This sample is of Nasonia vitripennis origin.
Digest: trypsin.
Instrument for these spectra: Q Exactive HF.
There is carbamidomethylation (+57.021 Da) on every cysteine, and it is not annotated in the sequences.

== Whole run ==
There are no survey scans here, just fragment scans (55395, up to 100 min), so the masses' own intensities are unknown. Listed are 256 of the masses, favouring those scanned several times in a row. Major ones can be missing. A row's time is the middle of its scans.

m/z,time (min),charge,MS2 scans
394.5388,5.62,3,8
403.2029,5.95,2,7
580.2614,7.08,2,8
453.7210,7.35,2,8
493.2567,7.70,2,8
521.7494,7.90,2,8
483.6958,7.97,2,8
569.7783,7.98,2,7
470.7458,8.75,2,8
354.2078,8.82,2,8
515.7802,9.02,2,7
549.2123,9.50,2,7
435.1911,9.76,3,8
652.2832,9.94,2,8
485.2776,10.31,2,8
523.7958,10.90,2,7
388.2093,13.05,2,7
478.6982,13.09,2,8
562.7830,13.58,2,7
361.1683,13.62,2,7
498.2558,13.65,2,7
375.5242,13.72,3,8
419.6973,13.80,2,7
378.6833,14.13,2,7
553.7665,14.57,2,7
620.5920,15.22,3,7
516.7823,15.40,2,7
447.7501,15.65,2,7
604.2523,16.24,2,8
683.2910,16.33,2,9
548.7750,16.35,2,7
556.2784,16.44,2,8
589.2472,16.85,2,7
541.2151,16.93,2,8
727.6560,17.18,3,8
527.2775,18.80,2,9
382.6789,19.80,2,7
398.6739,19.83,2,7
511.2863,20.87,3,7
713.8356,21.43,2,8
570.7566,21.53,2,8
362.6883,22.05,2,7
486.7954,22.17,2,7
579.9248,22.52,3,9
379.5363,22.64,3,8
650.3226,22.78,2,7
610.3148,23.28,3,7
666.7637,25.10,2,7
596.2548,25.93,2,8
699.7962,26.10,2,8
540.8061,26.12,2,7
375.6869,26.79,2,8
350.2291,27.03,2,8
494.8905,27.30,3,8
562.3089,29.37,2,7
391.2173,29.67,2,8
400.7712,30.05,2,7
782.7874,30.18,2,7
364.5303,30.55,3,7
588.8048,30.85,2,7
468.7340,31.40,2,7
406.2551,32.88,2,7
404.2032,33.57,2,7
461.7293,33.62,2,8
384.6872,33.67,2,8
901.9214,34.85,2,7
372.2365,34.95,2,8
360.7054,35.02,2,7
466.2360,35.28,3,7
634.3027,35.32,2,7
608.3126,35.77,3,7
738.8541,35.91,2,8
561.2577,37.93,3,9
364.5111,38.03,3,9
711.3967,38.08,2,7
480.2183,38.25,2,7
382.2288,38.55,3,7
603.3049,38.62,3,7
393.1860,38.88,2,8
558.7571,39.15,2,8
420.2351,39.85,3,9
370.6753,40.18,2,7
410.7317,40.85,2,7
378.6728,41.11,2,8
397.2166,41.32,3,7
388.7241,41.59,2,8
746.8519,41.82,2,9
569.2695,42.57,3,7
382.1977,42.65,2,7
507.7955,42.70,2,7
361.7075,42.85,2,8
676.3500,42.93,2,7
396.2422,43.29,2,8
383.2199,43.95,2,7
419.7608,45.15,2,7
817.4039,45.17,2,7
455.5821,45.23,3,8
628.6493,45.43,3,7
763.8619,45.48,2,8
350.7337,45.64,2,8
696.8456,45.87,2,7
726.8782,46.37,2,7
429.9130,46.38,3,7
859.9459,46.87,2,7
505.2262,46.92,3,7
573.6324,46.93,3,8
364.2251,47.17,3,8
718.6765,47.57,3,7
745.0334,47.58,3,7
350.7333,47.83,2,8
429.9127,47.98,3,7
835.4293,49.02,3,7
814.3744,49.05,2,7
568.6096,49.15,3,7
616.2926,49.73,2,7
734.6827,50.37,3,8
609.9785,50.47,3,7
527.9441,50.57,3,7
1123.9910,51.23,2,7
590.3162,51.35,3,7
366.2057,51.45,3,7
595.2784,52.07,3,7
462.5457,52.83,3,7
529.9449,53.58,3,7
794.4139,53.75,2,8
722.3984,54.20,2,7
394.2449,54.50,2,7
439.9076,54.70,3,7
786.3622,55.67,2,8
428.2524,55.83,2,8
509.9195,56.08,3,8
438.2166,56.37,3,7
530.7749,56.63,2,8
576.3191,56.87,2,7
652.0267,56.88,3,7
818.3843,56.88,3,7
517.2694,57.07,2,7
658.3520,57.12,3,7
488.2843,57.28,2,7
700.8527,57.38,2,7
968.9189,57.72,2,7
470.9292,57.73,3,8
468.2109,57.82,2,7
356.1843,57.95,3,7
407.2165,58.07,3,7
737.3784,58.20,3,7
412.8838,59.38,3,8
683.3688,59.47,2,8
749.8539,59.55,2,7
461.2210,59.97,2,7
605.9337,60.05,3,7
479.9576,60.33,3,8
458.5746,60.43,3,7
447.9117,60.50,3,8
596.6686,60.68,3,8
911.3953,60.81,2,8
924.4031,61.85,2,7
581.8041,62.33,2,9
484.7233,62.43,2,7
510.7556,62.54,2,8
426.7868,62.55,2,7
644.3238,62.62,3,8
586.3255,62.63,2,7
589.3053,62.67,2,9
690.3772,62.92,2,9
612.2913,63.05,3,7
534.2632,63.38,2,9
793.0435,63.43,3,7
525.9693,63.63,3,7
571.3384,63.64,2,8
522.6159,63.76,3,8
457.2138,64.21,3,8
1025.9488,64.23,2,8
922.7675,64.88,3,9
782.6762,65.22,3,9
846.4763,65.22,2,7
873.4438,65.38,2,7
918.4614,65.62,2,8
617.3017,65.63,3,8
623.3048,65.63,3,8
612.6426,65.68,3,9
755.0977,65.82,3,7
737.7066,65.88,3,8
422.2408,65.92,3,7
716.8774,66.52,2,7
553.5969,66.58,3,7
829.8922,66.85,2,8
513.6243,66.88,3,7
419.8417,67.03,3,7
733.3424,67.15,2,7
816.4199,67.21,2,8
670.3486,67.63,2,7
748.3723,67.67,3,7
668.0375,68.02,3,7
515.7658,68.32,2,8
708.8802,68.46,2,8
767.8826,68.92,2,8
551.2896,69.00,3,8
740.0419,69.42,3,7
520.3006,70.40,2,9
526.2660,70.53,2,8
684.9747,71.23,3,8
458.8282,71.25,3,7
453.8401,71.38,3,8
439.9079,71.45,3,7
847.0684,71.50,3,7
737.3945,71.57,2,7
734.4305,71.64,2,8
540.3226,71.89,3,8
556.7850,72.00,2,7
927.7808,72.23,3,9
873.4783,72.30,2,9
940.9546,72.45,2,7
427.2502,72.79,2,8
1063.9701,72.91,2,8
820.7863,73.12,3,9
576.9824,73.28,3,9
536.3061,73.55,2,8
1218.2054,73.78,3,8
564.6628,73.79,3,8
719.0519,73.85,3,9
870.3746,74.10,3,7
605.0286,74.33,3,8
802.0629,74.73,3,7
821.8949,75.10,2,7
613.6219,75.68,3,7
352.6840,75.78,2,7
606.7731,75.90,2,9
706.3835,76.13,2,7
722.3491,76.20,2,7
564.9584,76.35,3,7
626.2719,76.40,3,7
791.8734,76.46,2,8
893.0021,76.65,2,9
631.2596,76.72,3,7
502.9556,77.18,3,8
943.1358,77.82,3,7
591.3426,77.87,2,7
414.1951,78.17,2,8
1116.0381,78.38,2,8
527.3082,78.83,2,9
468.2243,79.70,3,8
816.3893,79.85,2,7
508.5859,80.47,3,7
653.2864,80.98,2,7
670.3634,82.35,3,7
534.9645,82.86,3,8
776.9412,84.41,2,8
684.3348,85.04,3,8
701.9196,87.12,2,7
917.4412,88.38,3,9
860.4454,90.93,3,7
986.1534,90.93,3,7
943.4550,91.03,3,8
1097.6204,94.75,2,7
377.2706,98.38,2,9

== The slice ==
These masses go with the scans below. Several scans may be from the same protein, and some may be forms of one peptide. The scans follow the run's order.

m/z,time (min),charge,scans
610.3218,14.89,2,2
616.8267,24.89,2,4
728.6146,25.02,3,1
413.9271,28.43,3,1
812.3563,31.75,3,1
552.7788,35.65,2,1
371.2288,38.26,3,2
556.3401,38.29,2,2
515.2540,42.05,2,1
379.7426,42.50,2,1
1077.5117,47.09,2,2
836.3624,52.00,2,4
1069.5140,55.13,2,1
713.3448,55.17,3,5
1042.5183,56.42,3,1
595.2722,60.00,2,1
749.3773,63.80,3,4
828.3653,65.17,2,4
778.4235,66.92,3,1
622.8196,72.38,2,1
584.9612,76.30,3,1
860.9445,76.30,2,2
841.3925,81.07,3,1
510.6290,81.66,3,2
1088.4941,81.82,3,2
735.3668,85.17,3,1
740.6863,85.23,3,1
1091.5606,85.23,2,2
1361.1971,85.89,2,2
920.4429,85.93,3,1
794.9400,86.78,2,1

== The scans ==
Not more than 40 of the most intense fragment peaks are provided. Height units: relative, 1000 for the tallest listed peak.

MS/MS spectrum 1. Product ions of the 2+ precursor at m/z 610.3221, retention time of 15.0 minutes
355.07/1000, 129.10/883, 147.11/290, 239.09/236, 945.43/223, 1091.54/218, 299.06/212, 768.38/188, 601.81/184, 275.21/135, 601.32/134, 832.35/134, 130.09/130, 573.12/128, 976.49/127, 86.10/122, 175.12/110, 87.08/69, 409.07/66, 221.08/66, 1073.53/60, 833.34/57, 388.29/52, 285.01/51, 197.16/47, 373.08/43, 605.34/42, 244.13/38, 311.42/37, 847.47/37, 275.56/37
Likeliest peptide: KDECEGLLKK, 99%
Source protein: Tr-type G domain-containing protein (A0A7M7G7I0)
Ion assignments:
129.10	y1-H2O+
147.11	y1+
945.43	b8+
1091.54	y9+
601.81	p-NH3++
275.21	y2+
601.32	p-H2O++
832.35	b7+
130.09	y1-NH3+
86.10	L/I immonium
1073.53	b9+
388.29	y3+
244.13	b2+
847.47	y7+

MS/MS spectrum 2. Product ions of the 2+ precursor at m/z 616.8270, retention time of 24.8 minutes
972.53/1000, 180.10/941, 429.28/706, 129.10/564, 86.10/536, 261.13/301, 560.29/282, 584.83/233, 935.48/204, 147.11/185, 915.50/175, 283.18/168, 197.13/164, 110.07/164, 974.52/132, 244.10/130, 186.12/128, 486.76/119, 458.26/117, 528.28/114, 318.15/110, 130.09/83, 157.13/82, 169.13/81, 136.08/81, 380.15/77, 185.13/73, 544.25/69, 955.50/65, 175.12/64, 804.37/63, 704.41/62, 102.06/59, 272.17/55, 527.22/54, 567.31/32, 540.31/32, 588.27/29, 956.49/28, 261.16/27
Likeliest peptide: IM[Oxidation]GPNFQPGKK, 99%
Source protein: Tr-type G domain-containing protein (A0A7M7G7I0)
Ion assignments:
972.53	y9+
429.28	y4+
129.10	y1-H2O+
86.10	L/I immonium
261.13	b2+
560.29	y10++
584.83	p-CH4SO++
147.11	y1+
915.50	y8+
283.18	PGK internal
197.13	b2-CH4SO+
186.12	GK internal
486.76	y9++
458.26	y8++
528.28	y10-CH4SO++
318.15	b3+
130.09	y1-NH3+
955.50	y9-NH3+
804.37	b7+
704.41	y6+
540.31	y5-NH3+

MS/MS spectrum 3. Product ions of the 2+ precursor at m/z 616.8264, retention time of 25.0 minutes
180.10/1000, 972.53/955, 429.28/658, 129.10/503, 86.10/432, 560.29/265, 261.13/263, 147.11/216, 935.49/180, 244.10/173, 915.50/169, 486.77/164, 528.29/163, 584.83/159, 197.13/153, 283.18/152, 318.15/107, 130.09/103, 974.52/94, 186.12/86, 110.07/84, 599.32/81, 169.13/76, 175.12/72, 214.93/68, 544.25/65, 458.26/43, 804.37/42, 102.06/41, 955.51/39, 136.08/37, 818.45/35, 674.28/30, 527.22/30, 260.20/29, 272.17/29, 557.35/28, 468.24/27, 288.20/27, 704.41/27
Same precursor as scan 2 and at about the same time. Shared peaks include that scan's y1+, y4+, y6+, y8+, y8++, y9+, y9++ and y10++.
Likeliest peptide: IM[Oxidation]GPNFQPGKK, 99%
Source protein: Tr-type G domain-containing protein (A0A7M7G7I0)
Ion assignments:
972.53	y9+
429.28	y4+
129.10	y1-H2O+
86.10	L/I immonium
560.29	y10++
261.13	b2+
147.11	y1+
915.50	y8+
486.77	y9++
528.29	y10-CH4SO++
584.83	p-CH4SO++
197.13	b2-CH4SO+
283.18	PGK internal
318.15	b3+
130.09	y1-NH3+
186.12	GK internal
458.26	y8++
804.37	b7+
955.51	y9-NH3+
818.45	y7+
557.35	y5+
704.41	y6+

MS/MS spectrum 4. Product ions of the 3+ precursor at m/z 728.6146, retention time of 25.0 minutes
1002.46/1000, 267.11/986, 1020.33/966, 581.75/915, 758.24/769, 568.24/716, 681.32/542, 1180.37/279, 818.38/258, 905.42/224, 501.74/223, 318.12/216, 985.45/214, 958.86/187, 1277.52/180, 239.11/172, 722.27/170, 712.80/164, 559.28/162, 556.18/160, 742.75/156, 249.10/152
Likeliest peptide: HECESDFDCPSHLSCSSK picked at isotope +2, 99%
Source protein: EGF-like domain-containing protein (A0A7M7H6K5)
Ion assignments:
1002.46	y9+
267.11	b2+
1020.33	b8+
581.75	y10++
758.24	b6+
568.24	y5+
681.32	y6+
1180.37	b9+
818.38	y7+
905.42	y8+
501.74	y9++
985.45	y9-NH3+
1277.52	y11+
239.11	a2+
722.27	p-NH3+++
712.80	y12++
556.18	b4+
249.10	b2-H2O+

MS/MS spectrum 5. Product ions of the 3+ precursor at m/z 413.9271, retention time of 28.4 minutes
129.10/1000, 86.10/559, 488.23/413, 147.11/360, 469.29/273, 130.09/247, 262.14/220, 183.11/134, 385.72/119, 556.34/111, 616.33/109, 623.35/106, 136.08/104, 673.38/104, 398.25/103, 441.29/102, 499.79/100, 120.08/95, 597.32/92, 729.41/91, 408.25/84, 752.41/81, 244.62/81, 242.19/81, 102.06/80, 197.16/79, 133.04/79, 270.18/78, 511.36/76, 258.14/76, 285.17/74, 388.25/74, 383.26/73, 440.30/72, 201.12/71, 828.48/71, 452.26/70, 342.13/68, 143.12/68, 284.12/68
Likeliest peptide: KLGIVLKPEDK, 99%
Source protein: Tr-type G domain-containing protein (A0A7M7G7I0)
Ion assignments:
129.10	y1-H2O+
86.10	L/I immonium
488.23	y4+
147.11	y1+
130.09	y1-NH3+
262.14	y2+
556.34	y10++
616.33	y5+
499.79	y9++
729.41	y6+
408.25	p-NH3+++
244.62	y4++
242.19	b2+
102.06	E immonium
270.18	GIV internal
511.36	b5+
383.26	LGIV internal
828.48	y7+
342.13	PED internal
Probably mixed in: QRLAPGEVLQK, charge 3, m/z 413.58; its peaks: b2+ 285.17, y3+ 388.25, b3+ 398.25, b4+ 469.29, b7+ 752.41

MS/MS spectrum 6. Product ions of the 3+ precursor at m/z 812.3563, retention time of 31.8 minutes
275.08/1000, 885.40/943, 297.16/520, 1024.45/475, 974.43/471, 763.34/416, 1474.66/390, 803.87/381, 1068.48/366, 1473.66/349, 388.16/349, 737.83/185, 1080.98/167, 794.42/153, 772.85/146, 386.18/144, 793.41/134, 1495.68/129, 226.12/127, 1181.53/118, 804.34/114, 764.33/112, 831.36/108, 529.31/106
Likeliest peptide: NCIYDPQAPCKNPNPCGSNTK, 90%
Source protein: EGF-like domain-containing protein (A0A7M7H6K5)
Ion assignments:
275.08	b2+
885.40	b15++
297.16	PQA internal
1024.45	y18++
974.43	y9+
763.34	y7+
1474.66	y13+ iso1
1473.66	y13+
388.16	b3+
1080.98	y19++
772.85	y14++
386.18	PCK internal
226.12	PQ internal
764.33	y14-NH3++
Probably mixed in: KGEQLCDTYGPTVR, charge 2, m/z 812.39; its peaks: y5+ 529.31, b7+ 831.36, y9+ 1068.48, y13+ 1495.68

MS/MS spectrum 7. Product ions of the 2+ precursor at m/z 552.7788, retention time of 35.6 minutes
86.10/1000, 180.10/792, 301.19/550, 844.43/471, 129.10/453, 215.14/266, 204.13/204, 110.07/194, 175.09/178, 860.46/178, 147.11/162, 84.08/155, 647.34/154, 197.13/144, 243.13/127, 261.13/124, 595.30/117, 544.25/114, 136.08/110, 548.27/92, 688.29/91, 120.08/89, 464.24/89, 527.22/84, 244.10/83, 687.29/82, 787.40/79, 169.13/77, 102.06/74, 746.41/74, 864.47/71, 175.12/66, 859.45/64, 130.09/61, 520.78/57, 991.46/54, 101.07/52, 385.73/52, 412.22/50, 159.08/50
Compared with scan 3, the neutral mass is about 128.10 Da lighter. The peaks in common include scan 3's b2+ and y1+. Shifted by that mass: that scan's y4+ to 301.19 (y3+ here), y8+ to 787.40 (y7+ here), y9+ to 844.43 (y8+ here).
Likeliest peptide: IM[Oxidation]GPNFQPGK, 99%
Source protein: Tr-type G domain-containing protein (A0A7M7G7I0)
Ion assignments:
86.10	L/I immonium
301.19	y3+
844.43	y8+
129.10	y1-H2O+
204.13	y2+
147.11	y1+
84.08	K-NH3 immonium
197.13	b2-CH4SO+
261.13	b2+
120.08	F immonium
787.40	y7+
130.09	y1-NH3+
991.46	y9+
101.07	Q immonium
412.22	y4-NH3+

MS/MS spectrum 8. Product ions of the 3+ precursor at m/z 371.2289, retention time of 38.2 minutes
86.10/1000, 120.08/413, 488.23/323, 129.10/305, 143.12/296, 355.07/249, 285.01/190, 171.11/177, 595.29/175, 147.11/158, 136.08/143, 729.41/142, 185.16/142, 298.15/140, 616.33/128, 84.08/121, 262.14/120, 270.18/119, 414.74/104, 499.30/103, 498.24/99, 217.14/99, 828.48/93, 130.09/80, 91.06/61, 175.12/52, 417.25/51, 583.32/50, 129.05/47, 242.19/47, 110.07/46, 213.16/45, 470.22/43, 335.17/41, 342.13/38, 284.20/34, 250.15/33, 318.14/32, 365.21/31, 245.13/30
Relative to scan 5, the neutral mass is about 128.09 Da lighter. The peaks in common include that scan's y1+, y2+, y4+, y5+, y6+ and y7+.
Likeliest peptide: LGIVLKPEDK, 99%
Source protein: Tr-type G domain-containing protein (A0A7M7G7I0)
Ion assignments:
86.10	L/I immonium
488.23	y4+
129.10	y1-H2O+
143.12	a2+
171.11	b2+
147.11	y1+
729.41	y6+
185.16	IV-CO internal
616.33	y5+
84.08	K-NH3 immonium
262.14	y2+
270.18	GIV internal
414.74	y7++
828.48	y7+
130.09	y1-NH3+
242.19	LK internal
213.16	IV internal
470.22	y4-H2O+
342.13	PED internal
284.20	b3+
365.21	y6++

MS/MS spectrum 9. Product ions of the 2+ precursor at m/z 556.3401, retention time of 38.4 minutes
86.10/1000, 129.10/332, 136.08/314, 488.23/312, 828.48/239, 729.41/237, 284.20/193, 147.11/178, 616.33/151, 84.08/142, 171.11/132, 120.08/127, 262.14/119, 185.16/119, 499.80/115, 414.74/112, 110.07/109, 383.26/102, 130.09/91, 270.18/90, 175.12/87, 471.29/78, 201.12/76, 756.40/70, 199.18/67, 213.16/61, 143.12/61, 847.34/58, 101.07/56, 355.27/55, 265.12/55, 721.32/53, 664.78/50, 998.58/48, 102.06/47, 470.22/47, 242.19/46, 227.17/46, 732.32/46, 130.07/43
Same neutral mass as scan 8, in a different charge state and at about the same time. The peaks in common include scan 8's b3+, y1+, y2+, y4+, y5+, y6+, y7+ and y7++.
Likeliest peptide: LGIVLKPEDK, 99%
Source protein: Tr-type G domain-containing protein (A0A7M7G7I0)
Ion assignments:
86.10	L/I immonium
129.10	y1-H2O+
488.23	y4+
828.48	y7+
729.41	y6+
284.20	b3+
147.11	y1+
616.33	y5+
84.08	K-NH3 immonium
171.11	b2+
262.14	y2+
185.16	IV-CO internal
499.80	y9++
414.74	y7++
383.26	b4+
130.09	y1-NH3+
270.18	GIV internal
471.29	y8++
213.16	IV internal
143.12	a2+
355.27	a4+
998.58	y9+
102.06	E immonium
470.22	y4-H2O+
242.19	LK internal

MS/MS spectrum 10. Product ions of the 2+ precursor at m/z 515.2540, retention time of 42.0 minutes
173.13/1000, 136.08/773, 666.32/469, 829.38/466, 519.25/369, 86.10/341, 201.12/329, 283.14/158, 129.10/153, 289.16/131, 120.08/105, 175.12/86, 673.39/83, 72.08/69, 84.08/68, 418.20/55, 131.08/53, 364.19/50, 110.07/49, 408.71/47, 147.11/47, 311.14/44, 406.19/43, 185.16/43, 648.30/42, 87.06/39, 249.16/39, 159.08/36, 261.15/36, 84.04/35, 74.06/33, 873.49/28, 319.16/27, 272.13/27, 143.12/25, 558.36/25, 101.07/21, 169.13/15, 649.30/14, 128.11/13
Likeliest peptide: SLYFTENR, 99%
Source protein: Ubiquitin carboxyl-terminal hydrolase (100122689, A0A7M7QS81)
Ion assignments:
173.13	a2+
136.08	Y immonium
666.32	y5+
829.38	y6+
519.25	y4+
86.10	L/I immonium
201.12	b2+
283.14	YF-CO internal
289.16	y2+
120.08	F immonium
175.12	y1+
418.20	y3+
364.19	b3+
311.14	YF internal
406.19	y6-H2O++
648.30	y5-H2O+
87.06	N immonium
84.04	E-H2O immonium
74.06	T immonium
272.13	y2-NH3+

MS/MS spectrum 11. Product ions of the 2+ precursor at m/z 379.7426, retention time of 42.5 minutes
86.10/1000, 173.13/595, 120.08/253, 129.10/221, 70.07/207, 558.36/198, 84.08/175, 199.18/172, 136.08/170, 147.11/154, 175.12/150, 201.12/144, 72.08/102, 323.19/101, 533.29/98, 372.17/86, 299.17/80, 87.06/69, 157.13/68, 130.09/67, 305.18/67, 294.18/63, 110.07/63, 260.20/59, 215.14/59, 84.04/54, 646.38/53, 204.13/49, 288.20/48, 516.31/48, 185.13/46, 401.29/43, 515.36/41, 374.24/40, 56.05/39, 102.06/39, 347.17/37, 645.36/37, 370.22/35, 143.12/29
Likeliest peptide: SIANILK, 50% or SIALNLK, 10% or none of these, 40%
Source protein: T-complex protein 1 subunit epsilon (100115898, A0A7M7G6V9), if the peptide is right
Ion assignments (first sequence):
86.10	L/I immonium
173.13	a2+
129.10	y1-H2O+
558.36	y5+
84.08	K-NH3 immonium
147.11	y1+
201.12	b2+
299.17	IAN internal
87.06	N immonium
157.13	IA-CO internal
130.09	y1-NH3+
260.20	y2+
185.13	IA internal

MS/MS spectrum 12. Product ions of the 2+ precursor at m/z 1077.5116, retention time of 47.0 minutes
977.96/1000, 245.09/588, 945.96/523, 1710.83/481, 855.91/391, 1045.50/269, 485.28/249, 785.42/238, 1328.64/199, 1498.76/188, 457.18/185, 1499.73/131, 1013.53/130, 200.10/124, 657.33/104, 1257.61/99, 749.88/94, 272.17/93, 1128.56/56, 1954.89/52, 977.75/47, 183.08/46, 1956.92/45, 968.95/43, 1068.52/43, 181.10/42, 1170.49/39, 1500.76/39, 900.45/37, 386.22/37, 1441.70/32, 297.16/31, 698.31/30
Likeliest peptide: AQPM[Oxidation]PDGLAEDIDKGDVNPR, 99%
Source protein: Tr-type G domain-containing protein (A0A7M7G7I0)
Ion assignments:
977.96	y18++
245.09	PM[Oxidation] internal
945.96	y18-CH4SO++
1710.83	y16+
855.91	y16++
1045.50	p-CH4SO++
485.28	y4+
785.42	y7+
1328.64	y12+
1498.76	y14+
457.18	PM[Oxidation]PD internal
1013.53	y9+
200.10	b2+
657.33	y6+
1257.61	y11+
749.88	y14++
272.17	y2+
1128.56	y10+
1954.89	y18+
183.08	b2-NH3+
968.95	y18-H2O++
1068.52	p-H2O++
900.45	y8+
386.22	y3+
1441.70	y13+
297.16	b3+

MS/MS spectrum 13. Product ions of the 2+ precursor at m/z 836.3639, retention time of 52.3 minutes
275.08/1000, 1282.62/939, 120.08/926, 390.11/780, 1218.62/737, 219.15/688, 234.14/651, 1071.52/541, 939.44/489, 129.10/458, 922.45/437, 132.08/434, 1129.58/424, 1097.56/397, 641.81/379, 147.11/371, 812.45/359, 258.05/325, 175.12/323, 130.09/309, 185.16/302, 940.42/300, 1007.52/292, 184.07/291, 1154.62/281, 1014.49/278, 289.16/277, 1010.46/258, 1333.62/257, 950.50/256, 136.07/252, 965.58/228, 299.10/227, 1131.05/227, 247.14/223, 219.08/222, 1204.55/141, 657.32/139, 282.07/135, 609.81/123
Likeliest peptide: NCDPNGPLM[Oxidation]M[Oxidation]YISK, 99%
Source protein: Tr-type G domain-containing protein (A0A7M7G7I0)
Ion assignments:
275.08	b2+
1282.62	y11+
390.11	b3+
1218.62	y11-CH4SO+
234.14	y2+
1071.52	y9+
129.10	y1-H2O+
641.81	y11++
147.11	y1+
258.05	b2-NH3+
130.09	y1-NH3+
1007.52	y9-CH4SO+
1014.49	y8+
950.50	y8-CH4SO+
136.07	Y immonium
657.32	y5+
609.81	y11-CH4SO++

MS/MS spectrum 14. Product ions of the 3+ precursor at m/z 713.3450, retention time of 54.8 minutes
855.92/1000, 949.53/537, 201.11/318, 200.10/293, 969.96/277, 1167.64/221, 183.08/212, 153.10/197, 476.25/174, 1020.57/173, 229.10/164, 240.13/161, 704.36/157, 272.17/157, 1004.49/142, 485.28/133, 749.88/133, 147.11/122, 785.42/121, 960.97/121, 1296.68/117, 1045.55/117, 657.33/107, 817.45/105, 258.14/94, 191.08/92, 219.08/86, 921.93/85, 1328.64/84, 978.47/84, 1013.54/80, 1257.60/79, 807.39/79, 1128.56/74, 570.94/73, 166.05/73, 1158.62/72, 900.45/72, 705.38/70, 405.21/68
Compared with scan 12, this peptide measures about 16.00 Da lighter. The peaks in common include that scan's y7+, y8+, y9+, y10+, y11+, y12+, y14++ and y16++. Shifted by that mass, divided by the ion's charge: that scan's y18++ to 969.96.
Likeliest peptide: AQPMPDGLAEDIDKGDVNPR, 99%
Source protein: Tr-type G domain-containing protein (A0A7M7G7I0)
Ion assignments:
855.92	y16++
201.11	PM-CO internal
200.10	b2+
969.96	y18++
183.08	b2-NH3+
229.10	PM internal
272.17	y2+
485.28	y4+
749.88	y14++
785.42	y7+
657.33	y6+
1328.64	y12+
1013.54	y9+
1257.60	y11+
807.39	y15++
1128.56	y10+
900.45	y8+
Probably mixed in: KEFAPFGTITSVK, charge 2, m/z 712.89; its peaks: y1+ 147.11, b2+ 258.14, b3+ 405.21, b4+ 476.25, y9+ 949.53, y10+ 1020.57, y11+ 1167.64, y12+ 1296.68

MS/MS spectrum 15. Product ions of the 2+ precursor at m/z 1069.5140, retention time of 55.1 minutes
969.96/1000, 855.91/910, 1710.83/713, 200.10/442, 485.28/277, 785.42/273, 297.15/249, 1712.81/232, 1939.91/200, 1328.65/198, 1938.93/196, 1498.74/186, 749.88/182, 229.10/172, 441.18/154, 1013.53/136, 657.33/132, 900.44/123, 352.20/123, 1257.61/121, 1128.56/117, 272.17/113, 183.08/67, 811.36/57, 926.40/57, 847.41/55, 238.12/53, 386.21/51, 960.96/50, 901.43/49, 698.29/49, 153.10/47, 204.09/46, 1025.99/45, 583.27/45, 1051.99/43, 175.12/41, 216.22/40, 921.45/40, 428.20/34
The same neutral mass as scan 14, in a different charge state and at about the same time. The peaks in common include scan 14's y8+, y9+, y10+, y11+, y12+, y14++, y16++ and y18++.
Likeliest peptide: AQPMPDGLAEDIDKGDVNPR, 99%
Source protein: Tr-type G domain-containing protein (A0A7M7G7I0)
Ion assignments:
969.96	y18++
855.91	y16++
1710.83	y16+
200.10	b2+
485.28	y4+
785.42	y7+
297.15	b3+
1328.65	y12+
1938.93	y18+
1498.74	y14+
749.88	y14++
229.10	PM internal
441.18	PMPD internal
1013.53	y9+
657.33	y6+
900.44	y8+
1257.61	y11+
1128.56	y10+
272.17	y2+
183.08	b2-NH3+
847.41	y16-NH3++
386.21	y3+
960.96	y18-H2O++
583.27	PDGLAE internal
175.12	y1+
428.20	b4+

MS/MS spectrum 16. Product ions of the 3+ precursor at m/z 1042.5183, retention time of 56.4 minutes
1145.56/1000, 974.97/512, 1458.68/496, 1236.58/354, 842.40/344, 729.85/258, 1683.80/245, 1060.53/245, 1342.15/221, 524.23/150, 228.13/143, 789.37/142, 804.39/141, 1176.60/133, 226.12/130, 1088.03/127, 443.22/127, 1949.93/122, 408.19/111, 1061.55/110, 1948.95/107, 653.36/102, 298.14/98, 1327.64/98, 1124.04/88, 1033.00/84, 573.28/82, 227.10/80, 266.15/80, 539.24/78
Likeliest peptide: QVAGSPIPEAPEPPAPQPTDPGEDTEKLEK picked at isotope +1, 90%
Source protein: E3 ubiquitin-protein ligase (A0A7M7LRT0)
Ion assignments:
1145.56	y10+
974.97	y18++
1458.68	y13+
1236.58	y23++
842.40	y15++
729.85	y13++
1683.80	y15+
524.23	PEAPE internal
228.13	b2+
1176.60	b12+
226.12	PQ internal
1088.03	y20++
443.22	b5+
1948.95	y18+
653.36	b7+
298.14	PEA internal
573.28	y10++
227.10	PE internal
266.15	PPA internal
539.24	PQPTD internal

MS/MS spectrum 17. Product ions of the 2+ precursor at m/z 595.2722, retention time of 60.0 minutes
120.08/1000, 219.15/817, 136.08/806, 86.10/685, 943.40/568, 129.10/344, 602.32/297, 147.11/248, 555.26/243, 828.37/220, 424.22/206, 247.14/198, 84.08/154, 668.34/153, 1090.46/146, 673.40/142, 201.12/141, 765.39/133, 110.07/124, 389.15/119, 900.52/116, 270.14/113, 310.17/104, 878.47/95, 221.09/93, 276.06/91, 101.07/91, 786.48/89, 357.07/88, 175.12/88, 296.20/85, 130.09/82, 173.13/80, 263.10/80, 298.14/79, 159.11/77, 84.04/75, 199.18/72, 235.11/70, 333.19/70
Likeliest peptide: VFDCIMNYK, 99%
Source protein: Tr-type G domain-containing protein (A0A7M7G7I0)
Ion assignments:
120.08	F immonium
219.15	a2+
136.08	Y immonium
86.10	L/I immonium
943.40	y7+
129.10	y1-H2O+
147.11	y1+
555.26	y4+
828.37	y6+
424.22	y3+
247.14	b2+
84.08	K-NH3 immonium
668.34	y5+
1090.46	y8+
389.15	DCI internal
310.17	y2+
276.06	DC internal
130.09	y1-NH3+
263.10	FD internal
235.11	FD-CO internal

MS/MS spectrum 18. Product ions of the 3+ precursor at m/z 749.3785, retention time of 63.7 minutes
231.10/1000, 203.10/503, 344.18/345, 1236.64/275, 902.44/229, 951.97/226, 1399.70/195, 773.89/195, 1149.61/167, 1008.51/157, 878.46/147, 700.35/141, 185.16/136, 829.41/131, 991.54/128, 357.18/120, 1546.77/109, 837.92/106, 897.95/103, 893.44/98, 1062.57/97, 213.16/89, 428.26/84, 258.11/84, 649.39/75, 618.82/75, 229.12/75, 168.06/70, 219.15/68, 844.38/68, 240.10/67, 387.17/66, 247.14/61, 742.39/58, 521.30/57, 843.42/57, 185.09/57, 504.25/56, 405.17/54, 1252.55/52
Likeliest peptide: TEIVEQFYSSALNDKTTATK, 99%
Source protein: Ubiquitin carboxyl-terminal hydrolase (100122689, A0A7M7QS81)
Ion assignments:
231.10	b2+
203.10	a2+
344.18	b3+
1236.64	y12+
902.44	y16++
951.97	y17++
1399.70	y13+
773.89	y14++
1149.61	y11+
1008.51	y18++
878.46	y8+
700.35	b6+
185.16	IV-CO internal
829.41	b7-H2O+
991.54	y9+
357.18	VEQ internal
1546.77	y14+
837.92	y15++
893.44	y16-H2O++
1062.57	y10+
213.16	IV internal
258.11	EQ internal
649.39	y6+
618.82	y12++
229.12	VE internal
240.10	EQ-H2O internal
387.17	EQF-H2O internal
521.30	y5+
504.25	VEQF internal
405.17	EQF internal

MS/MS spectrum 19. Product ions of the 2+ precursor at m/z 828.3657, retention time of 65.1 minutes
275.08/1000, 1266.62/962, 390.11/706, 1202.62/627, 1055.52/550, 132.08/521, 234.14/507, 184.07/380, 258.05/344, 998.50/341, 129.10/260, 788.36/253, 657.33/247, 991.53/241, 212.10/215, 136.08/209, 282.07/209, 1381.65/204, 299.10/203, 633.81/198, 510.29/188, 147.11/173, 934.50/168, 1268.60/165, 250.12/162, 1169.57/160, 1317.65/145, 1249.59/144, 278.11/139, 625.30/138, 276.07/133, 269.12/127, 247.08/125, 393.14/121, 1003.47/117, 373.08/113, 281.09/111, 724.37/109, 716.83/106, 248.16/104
Against scan 13, the neutral mass is about 16.00 Da lighter. Shared peaks include that scan's b2+, b3+, y1+, y2+ and y5+. Moved by the same mass, divided by the ion's charge: scan 13's y8+ to 998.50, y9+ to 1055.52, y11+ to 1266.62, y11++ to 633.81.
Likeliest peptide: NCDPNGPLMM[Oxidation]YISK, 95%
Source protein: Tr-type G domain-containing protein (A0A7M7G7I0)
Ion assignments:
275.08	b2+
1266.62	y11+
390.11	b3+
1202.62	y11-CH4SO+
1055.52	y9+
234.14	y2+
258.05	b2-NH3+
998.50	y8+
129.10	y1-H2O+
788.36	y6+
657.33	y5+
991.53	y9-CH4SO+
212.10	PN internal
136.08	Y immonium
1381.65	y12+
633.81	y11++
510.29	y4+
147.11	y1+
934.50	y8-CH4SO+
1169.57	y10+
1317.65	y12-CH4SO+
1249.59	y11-NH3+
625.30	y11-NH3++
276.07	CD internal
269.12	PNG internal
247.08	a2+
373.08	b3-NH3+
724.37	y6-CH4SO+

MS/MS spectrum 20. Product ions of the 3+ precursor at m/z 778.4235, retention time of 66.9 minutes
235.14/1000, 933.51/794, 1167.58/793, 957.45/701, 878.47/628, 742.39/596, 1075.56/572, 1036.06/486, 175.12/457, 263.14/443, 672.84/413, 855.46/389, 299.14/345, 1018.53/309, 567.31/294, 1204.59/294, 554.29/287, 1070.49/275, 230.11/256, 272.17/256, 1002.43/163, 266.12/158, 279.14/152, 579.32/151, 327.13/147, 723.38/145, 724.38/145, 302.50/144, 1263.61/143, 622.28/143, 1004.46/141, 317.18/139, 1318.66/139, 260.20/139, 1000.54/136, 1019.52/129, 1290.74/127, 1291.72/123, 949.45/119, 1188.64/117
Likeliest peptide: VYASEKPLKELGYIYLYQR, 99%
Source protein: Ubiquitin carboxyl-terminal hydrolase (100122689, A0A7M7QS81)
Ion assignments:
235.14	a2+
742.39	y5+
1075.56	y8+
1036.06	y17++
175.12	y1+
263.14	b2+
855.46	y6+
1018.53	y7+
579.32	y4+
1000.54	y16++
1188.64	y9+

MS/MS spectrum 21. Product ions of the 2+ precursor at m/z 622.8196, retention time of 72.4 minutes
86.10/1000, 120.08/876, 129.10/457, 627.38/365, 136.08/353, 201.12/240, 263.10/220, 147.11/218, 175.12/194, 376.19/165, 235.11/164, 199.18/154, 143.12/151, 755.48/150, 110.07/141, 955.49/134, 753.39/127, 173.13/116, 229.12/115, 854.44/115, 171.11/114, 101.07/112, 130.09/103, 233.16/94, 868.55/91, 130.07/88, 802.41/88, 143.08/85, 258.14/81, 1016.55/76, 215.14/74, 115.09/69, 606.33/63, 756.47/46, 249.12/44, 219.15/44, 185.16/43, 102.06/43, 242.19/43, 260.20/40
Likeliest peptide: AAFTTFMTNLK, 99%
Source protein: GH18 domain-containing protein (100117036, A0A7M7G3R0)
Ion assignments:
86.10	L/I immonium
120.08	F immonium
129.10	y1-H2O+
147.11	y1+
955.49	y8+
753.39	y6+
854.44	y7+
130.09	y1-NH3+
143.08	b2+
115.09	a2+
606.33	y5+
249.12	FT internal
242.19	y2-H2O+
260.20	y2+

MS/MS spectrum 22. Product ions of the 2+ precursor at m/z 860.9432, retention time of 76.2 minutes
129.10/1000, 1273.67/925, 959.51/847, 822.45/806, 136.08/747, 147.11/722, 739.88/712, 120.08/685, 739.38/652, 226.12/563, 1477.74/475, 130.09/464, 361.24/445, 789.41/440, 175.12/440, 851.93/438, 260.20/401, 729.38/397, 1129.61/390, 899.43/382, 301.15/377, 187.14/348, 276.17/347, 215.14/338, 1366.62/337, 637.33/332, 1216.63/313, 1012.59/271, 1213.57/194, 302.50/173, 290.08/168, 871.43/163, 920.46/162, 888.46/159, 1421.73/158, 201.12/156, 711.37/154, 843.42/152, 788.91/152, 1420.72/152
Likeliest peptide: GSVGFGSGLHGWAFTLK, 99%
Source protein: Tr-type G domain-containing protein (A0A7M7G7I0)
Ion assignments:
129.10	y1-H2O+
1273.67	y12+
959.51	y8+
822.45	y7+
147.11	y1+
739.88	y14++ iso1
120.08	F immonium
739.38	y14++
226.12	b3-H2O+
1477.74	y14+
130.09	y1-NH3+
361.24	y3+
851.93	p-H2O++
260.20	y2+
1129.61	y10+
899.43	b10+
301.15	b4+
187.14	TL-CO internal
215.14	TL internal
637.33	y12++
1216.63	y11+
1213.57	b13+
871.43	a10+
1421.73	y13+ iso1
788.91	y15++
1420.72	y13+

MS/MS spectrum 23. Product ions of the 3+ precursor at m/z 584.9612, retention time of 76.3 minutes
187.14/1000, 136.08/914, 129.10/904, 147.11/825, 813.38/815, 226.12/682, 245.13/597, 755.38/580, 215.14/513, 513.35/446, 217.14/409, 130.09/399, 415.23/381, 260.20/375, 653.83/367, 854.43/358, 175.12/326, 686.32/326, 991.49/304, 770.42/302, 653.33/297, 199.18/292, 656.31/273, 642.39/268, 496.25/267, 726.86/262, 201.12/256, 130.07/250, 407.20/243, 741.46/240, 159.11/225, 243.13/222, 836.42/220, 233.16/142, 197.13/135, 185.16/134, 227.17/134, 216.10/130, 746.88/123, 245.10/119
Likeliest peptide: GSVGFGSGLHGW[Dioxidation]AFTLK, 35% or none of these, 65%
Source protein: Tr-type G domain-containing protein (A0A7M7G7I0), if the peptide is right
Ion assignments:
129.10	y1-H2O+
147.11	y1+
226.12	b3-H2O+
755.38	y14++
130.09	y1-NH3+
260.20	y2+
653.83	y12++ iso1
854.43	y7+
991.49	y8+
653.33	y12++
496.25	y8++
726.86	y13++
836.42	y7-H2O+

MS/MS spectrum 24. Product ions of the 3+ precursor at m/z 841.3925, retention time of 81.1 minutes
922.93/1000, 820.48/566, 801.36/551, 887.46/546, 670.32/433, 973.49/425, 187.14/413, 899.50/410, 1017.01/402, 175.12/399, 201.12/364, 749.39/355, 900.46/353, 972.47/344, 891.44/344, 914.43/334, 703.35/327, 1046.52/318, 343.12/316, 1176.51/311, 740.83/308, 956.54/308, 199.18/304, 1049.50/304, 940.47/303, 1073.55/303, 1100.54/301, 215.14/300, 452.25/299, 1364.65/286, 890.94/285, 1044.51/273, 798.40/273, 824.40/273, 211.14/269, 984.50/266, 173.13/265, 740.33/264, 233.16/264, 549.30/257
Likeliest peptide: SDSAAFVPNKESLEM[Oxidation]VMSMGFTK, 90%
Source protein: Ubiquitin carboxyl-terminal hydrolase (100122689, A0A7M7QS81)
Ion assignments:
922.93	y16++
801.36	y7+
670.32	y6+
972.47	y17++
891.44	y16-CH4SO++ iso1
343.12	b4-H2O+
1176.51	y10+
940.47	y17-CH4SO++
452.25	y4+
890.94	y16-CH4SO++

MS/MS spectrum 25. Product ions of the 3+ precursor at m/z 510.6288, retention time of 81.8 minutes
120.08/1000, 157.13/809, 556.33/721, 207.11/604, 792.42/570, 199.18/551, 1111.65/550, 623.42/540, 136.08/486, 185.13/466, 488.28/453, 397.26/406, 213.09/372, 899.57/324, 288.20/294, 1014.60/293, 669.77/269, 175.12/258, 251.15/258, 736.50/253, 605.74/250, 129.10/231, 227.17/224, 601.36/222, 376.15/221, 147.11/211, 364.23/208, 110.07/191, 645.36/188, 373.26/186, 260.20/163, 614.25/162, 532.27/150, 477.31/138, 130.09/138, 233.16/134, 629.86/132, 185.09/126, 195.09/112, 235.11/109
Likeliest peptide: LASFPDYLLLHLK, 99%
Source protein: Ubiquitin carboxyl-terminal hydrolase (100122689, A0A7M7QS81)
Ion assignments:
120.08	F immonium
157.13	a2+
556.33	y9++
207.11	SF-CO internal
199.18	LL-CO internal
1111.65	y9+
623.42	y5+
136.08	Y immonium
185.13	b2+
397.26	y3+
213.09	PD internal
899.57	y7+
1014.60	y8+
251.15	LH internal
736.50	y6+
129.10	y1-H2O+
227.17	LL internal
376.15	PDY internal
147.11	y1+
364.23	LLH internal
110.07	H immonium
260.20	y2+
477.31	LLLH internal
130.09	y1-NH3+
629.86	y10++
185.09	PD-CO internal
235.11	SF internal

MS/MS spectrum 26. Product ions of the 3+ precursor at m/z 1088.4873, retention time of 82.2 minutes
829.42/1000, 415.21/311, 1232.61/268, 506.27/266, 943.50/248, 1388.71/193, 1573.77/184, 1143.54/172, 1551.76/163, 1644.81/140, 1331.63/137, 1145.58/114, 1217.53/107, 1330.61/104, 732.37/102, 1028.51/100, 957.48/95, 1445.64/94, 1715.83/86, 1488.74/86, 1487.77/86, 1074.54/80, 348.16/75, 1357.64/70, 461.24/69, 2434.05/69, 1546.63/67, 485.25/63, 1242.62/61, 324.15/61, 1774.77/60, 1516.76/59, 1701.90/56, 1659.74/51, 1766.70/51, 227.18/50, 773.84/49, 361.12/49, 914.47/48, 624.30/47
Likeliest peptide: AADWVFSHSSELDTLDMDVDAQPPEPSFR picked at isotope +1, 99%
Source protein: Ubiquitin carboxyl-terminal hydrolase (100122689, A0A7M7QS81)
Ion assignments:
829.42	y7+
415.21	y7++
506.27	y4+
1143.54	y10+
1217.53	b11+
1330.61	b12+
732.37	y6+
1028.51	y9+
957.48	y8+
1445.64	b13+
1357.64	y12+
2434.05	b22+
1242.62	y11+
324.15	PPE internal
1774.77	b16+
1659.74	b15+
773.84	b14++

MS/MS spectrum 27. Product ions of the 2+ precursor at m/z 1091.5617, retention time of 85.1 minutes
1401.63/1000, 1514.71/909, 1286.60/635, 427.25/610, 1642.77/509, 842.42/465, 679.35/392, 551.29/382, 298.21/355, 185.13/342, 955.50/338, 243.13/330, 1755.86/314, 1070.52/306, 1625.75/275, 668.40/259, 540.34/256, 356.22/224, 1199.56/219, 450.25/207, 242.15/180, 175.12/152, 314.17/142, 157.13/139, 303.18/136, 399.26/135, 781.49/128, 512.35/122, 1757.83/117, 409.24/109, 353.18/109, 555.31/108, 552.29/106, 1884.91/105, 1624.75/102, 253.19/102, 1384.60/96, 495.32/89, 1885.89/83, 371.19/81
Likeliest peptide: ALLELQLDSEDLYQTFQR, 90%
Source protein: Tr-type G domain-containing protein (A0A7M7G7I0)
Ion assignments:
1401.63	y11+
1514.71	y12+
1286.60	y10+
427.25	b4+
1642.77	y13+
842.42	y6+
679.35	y5+
551.29	y4+
298.21	b3+
185.13	b2+
955.50	y7+
243.13	LE internal
1755.86	y14+
1070.52	y8+
1625.75	y13-NH3+
668.40	b6+
540.34	b5+
356.22	LLE internal
1199.56	y9+
450.25	y3+
242.15	LQ internal
175.12	y1+
157.13	a2+
303.18	y2+
399.26	a4+
781.49	b7+
512.35	a5+
409.24	b4-H2O+
353.18	ELQ-H2O internal
1884.91	y15+
1624.75	y13-H2O+
1384.60	y11-NH3+
371.19	ELQ internal

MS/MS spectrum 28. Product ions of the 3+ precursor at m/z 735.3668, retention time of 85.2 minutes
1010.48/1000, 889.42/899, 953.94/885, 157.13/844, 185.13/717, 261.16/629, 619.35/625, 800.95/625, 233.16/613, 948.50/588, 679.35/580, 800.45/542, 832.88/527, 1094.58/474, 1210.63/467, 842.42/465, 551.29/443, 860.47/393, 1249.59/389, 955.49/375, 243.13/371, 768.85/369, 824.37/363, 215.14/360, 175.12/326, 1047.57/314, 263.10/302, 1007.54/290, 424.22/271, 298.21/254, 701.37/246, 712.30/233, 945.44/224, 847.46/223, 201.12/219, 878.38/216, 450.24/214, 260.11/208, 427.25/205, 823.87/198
Against scan 27, the neutral mass is about 21.97 Da heavier. Shared peaks include that scan's b3+, b4+, y1+, y3+, y4+, y5+, y6+ and y7+.
Likeliest peptide: ALLELQLDSEDLYQTFQR and a sodium ion in place of a proton (+21.982 Da), position not fixed by the fragments, 90%
Source protein: Tr-type G domain-containing protein (A0A7M7G7I0)
Ion assignments:
1010.48	y16++
889.42	y14++
953.94	y15++
157.13	a2+
185.13	b2+
679.35	y5+
832.88	y13++
842.42	y6+
551.29	y4+
1249.59	b11+
955.49	y7+
243.13	LE internal
768.85	y12++
824.37	y13-NH3++
215.14	LE-CO internal
175.12	y1+
298.21	b3+
712.30	y11++
945.44	y15-NH3++
450.24	y3+
427.25	b4+
823.87	y13-H2O++

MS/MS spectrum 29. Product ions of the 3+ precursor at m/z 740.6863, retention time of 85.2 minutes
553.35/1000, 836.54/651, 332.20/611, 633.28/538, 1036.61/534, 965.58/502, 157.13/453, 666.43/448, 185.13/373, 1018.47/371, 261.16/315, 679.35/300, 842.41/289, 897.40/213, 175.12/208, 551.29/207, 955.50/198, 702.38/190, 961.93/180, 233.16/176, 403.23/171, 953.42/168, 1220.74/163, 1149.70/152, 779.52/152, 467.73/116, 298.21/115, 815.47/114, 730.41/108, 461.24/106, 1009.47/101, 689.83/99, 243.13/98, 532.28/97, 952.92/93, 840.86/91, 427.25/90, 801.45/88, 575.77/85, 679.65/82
Compared with scan 27, the neutral mass is about 37.93 Da heavier. Recurring here: scan 27's b2+, b3+, b4+, y1+, y4+, y5+, y6+ and y7+.
Likeliest peptide: ALLELQLDSEDLYQTFQR, carrying a calcium ion in place of two protons (+37.947 Da) at an undetermined site, 90%
Source protein: Tr-type G domain-containing protein (A0A7M7G7I0)
Ion assignments:
157.13	a2+
185.13	b2+
1018.47	y16++
679.35	y5+
842.41	y6+
897.40	y14++
175.12	y1+
551.29	y4+
955.50	y7+
961.93	y15++
953.42	y15-NH3++
298.21	b3+
1009.47	y16-H2O++
952.92	y15-H2O++
840.86	y13++
427.25	b4+

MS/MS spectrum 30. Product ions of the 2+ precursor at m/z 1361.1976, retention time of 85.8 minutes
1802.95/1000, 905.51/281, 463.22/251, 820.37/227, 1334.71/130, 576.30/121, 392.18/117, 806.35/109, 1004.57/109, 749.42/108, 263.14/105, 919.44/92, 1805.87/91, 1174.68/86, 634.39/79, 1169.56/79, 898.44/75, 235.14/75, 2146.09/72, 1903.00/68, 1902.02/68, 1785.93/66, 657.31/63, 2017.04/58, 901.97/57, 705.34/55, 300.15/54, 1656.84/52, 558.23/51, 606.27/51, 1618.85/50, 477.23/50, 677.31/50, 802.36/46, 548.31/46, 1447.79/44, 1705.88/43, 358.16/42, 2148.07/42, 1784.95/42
Likeliest peptide: YVEAIEDVPSGNICGLVGVDQFLVK, 99%
Source protein: Tr-type G domain-containing protein (A0A7M7G7I0)
Ion assignments:
1802.95	y17+
905.51	y8+
463.22	b4+
820.37	b7+
1334.71	y12+
576.30	b5+
392.18	b3+
1004.57	y9+
749.42	y6+
263.14	b2+
919.44	b8+
1174.68	y11+
634.39	y5+
235.14	a2+
2146.09	y20+
1902.02	y18+
1785.93	y17-NH3+
2017.04	y19+
901.97	y17++
705.34	b6+
300.15	VEA internal
1618.85	y15+
802.36	b7-H2O+
548.31	a5+
1447.79	y13+
1705.88	y16+
358.16	IED internal
1784.95	y17-H2O+

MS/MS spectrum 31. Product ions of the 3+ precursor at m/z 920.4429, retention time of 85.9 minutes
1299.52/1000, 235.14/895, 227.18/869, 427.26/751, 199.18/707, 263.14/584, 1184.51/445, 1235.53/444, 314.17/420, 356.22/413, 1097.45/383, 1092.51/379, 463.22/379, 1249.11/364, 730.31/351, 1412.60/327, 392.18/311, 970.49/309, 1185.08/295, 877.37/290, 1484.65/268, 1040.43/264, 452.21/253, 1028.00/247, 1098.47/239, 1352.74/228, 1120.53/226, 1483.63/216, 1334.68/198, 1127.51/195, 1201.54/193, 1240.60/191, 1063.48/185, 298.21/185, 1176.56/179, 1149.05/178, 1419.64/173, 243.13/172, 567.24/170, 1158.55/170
Likeliest peptide: YVEAIEDVPSGNICGLVGVDQFLVK plus a calcium ion in place of two protons (+37.947 Da), site not determined, 30% or none of these, 70%
Source protein: Tr-type G domain-containing protein (A0A7M7G7I0), if the peptide is right
Ion assignments:
235.14	a2+
263.14	b2+
314.17	EAI internal
1092.51	y20++
463.22	b4+
1249.11	y23++
392.18	b3+
970.49	y18++
1028.00	y19++
1240.60	y23-NH3++
1149.05	y21++

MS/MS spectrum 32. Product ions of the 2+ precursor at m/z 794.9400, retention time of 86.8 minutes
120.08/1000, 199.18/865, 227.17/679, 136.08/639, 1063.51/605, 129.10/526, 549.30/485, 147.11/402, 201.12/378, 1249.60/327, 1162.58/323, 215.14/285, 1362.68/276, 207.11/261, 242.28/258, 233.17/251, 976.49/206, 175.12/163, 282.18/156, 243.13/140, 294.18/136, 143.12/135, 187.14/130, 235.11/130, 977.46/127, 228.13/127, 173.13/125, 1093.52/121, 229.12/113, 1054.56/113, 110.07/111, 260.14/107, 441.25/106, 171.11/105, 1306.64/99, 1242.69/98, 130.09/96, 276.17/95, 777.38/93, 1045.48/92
Likeliest peptide: LILSVSGSYLDFFK, 90%
Source protein: GH18 domain-containing protein (100117036, A0A7M7G3R0)
Ion assignments:
120.08	F immonium
199.18	a2+
227.17	b2+
136.08	Y immonium
1063.51	y9+
129.10	y1-H2O+
147.11	y1+
201.12	LS internal
1249.60	y11+
1162.58	y10+
1362.68	y12+
976.49	y8+
294.18	y2+
173.13	LS-CO internal
229.12	LD internal
441.25	y3+
130.09	y1-NH3+
1045.48	y9-H2O+

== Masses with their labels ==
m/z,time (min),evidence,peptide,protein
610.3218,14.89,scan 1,KDECEGLLKK,Tr-type G domain-containing protein (A0A7M7G7I0)
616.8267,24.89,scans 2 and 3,IM[Oxidation]GPNFQPGKK,Tr-type G domain-containing protein (A0A7M7G7I0)
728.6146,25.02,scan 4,HECESDFDCPSHLSCSSK picked at isotope +2,EGF-like domain-containing protein (A0A7M7H6K5)
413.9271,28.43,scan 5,KLGIVLKPEDK,Tr-type G domain-containing protein (A0A7M7G7I0)
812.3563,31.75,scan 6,NCIYDPQAPCKNPNPCGSNTK,EGF-like domain-containing protein (A0A7M7H6K5)
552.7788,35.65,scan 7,IM[Oxidation]GPNFQPGK,Tr-type G domain-containing protein (A0A7M7G7I0)
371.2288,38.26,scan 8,LGIVLKPEDK,Tr-type G domain-containing protein (A0A7M7G7I0)
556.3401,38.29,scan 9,LGIVLKPEDK,Tr-type G domain-containing protein (A0A7M7G7I0)
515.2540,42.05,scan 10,SLYFTENR,Ubiquitin carboxyl-terminal hydrolase (A0A7M7QS81)
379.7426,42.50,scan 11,SIANILK (only a guess),"T-complex protein 1 subunit epsilon (A0A7M7G6V9), if the peptide is right"
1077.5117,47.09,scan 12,AQPM[Oxidation]PDGLAEDIDKGDVNPR,Tr-type G domain-containing protein (A0A7M7G7I0)
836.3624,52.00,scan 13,NCDPNGPLM[Oxidation]M[Oxidation]YISK,Tr-type G domain-containing protein (A0A7M7G7I0)
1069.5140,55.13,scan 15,AQPMPDGLAEDIDKGDVNPR,Tr-type G domain-containing protein (A0A7M7G7I0)
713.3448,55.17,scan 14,AQPMPDGLAEDIDKGDVNPR,Tr-type G domain-containing protein (A0A7M7G7I0)
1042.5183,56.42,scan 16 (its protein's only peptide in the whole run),QVAGSPIPEAPEPPAPQPTDPGEDTEKLEK picked at isotope +1,E3 ubiquitin-protein ligase (A0A7M7LRT0) (rests on one peptide)
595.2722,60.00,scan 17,VFDCIMNYK,Tr-type G domain-containing protein (A0A7M7G7I0)
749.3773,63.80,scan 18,TEIVEQFYSSALNDKTTATK,Ubiquitin carboxyl-terminal hydrolase (A0A7M7QS81)
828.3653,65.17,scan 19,NCDPNGPLMM[Oxidation]YISK,Tr-type G domain-containing protein (A0A7M7G7I0)
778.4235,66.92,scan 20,VYASEKPLKELGYIYLYQR,Ubiquitin carboxyl-terminal hydrolase (A0A7M7QS81)
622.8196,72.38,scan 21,AAFTTFMTNLK,GH18 domain-containing protein (A0A7M7G3R0)
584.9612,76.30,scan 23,GSVGFGSGLHGW[Dioxidation]AFTLK (only a guess),"Tr-type G domain-containing protein (A0A7M7G7I0), if the peptide is right"
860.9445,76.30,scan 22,GSVGFGSGLHGWAFTLK,Tr-type G domain-containing protein (A0A7M7G7I0)
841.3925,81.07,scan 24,SDSAAFVPNKESLEM[Oxidation]VMSMGFTK,Ubiquitin carboxyl-terminal hydrolase (A0A7M7QS81)
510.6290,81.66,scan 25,LASFPDYLLLHLK,Ubiquitin carboxyl-terminal hydrolase (A0A7M7QS81)
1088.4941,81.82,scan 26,AADWVFSHSSELDTLDMDVDAQPPEPSFR picked at isotope +1,Ubiquitin carboxyl-terminal hydrolase (A0A7M7QS81)
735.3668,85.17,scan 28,"ALLELQLDSEDLYQTFQR plus a sodium ion in place of a proton (+21.982 Da), site not determined",Tr-type G domain-containing protein (A0A7M7G7I0)
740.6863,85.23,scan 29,"ALLELQLDSEDLYQTFQR, carrying a calcium ion in place of two protons (+37.947 Da) at an undetermined site",Tr-type G domain-containing protein (A0A7M7G7I0)
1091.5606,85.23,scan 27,ALLELQLDSEDLYQTFQR,Tr-type G domain-containing protein (A0A7M7G7I0)
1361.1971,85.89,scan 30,YVEAIEDVPSGNICGLVGVDQFLVK,Tr-type G domain-containing protein (A0A7M7G7I0)
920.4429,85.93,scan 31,YVEAIEDVPSGNICGLVGVDQFLVK with a calcium ion in place of two protons (+37.947 Da) (unlocalised) (only a guess),"Tr-type G domain-containing protein (A0A7M7G7I0), if the peptide is right"
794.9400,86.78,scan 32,LILSVSGSYLDFFK,GH18 domain-containing protein (A0A7M7G3R0)

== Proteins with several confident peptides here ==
- Scans 1, 2, 3, 5, 7, 8, 9, 12, 13, 14, 15, 17, 19, 22, 27, 28, 29 and 30: 11 peptides of Tr-type G domain-containing protein (A0A7M7G7I0). These scans cover residues 167-184, 213-229, 286-314, 373-386, 415-425, 443-467 and 592-611 of its 844 residues. Scans 23 and 31 may belong here too.
- Scans 4 and 6: 2 peptides of EGF-like domain-containing protein (A0A7M7H6K5). These scans cover residues 128-148 and 174-191 of its 416 residues.
- Scans 10, 18, 20, 24, 25 and 26: 6 peptides of Ubiquitin carboxyl-terminal hydrolase (100122689, A0A7M7QS81). These scans cover residues 524-543, 547-559, 631-638, 669-691, 708-736 and 778-796 of its 799 residues.
- Scans 21 and 32: 2 peptides of GH18 domain-containing protein (100117036, A0A7M7G3R0). These scans cover residues 140-153 and 193-203 of its 461 residues.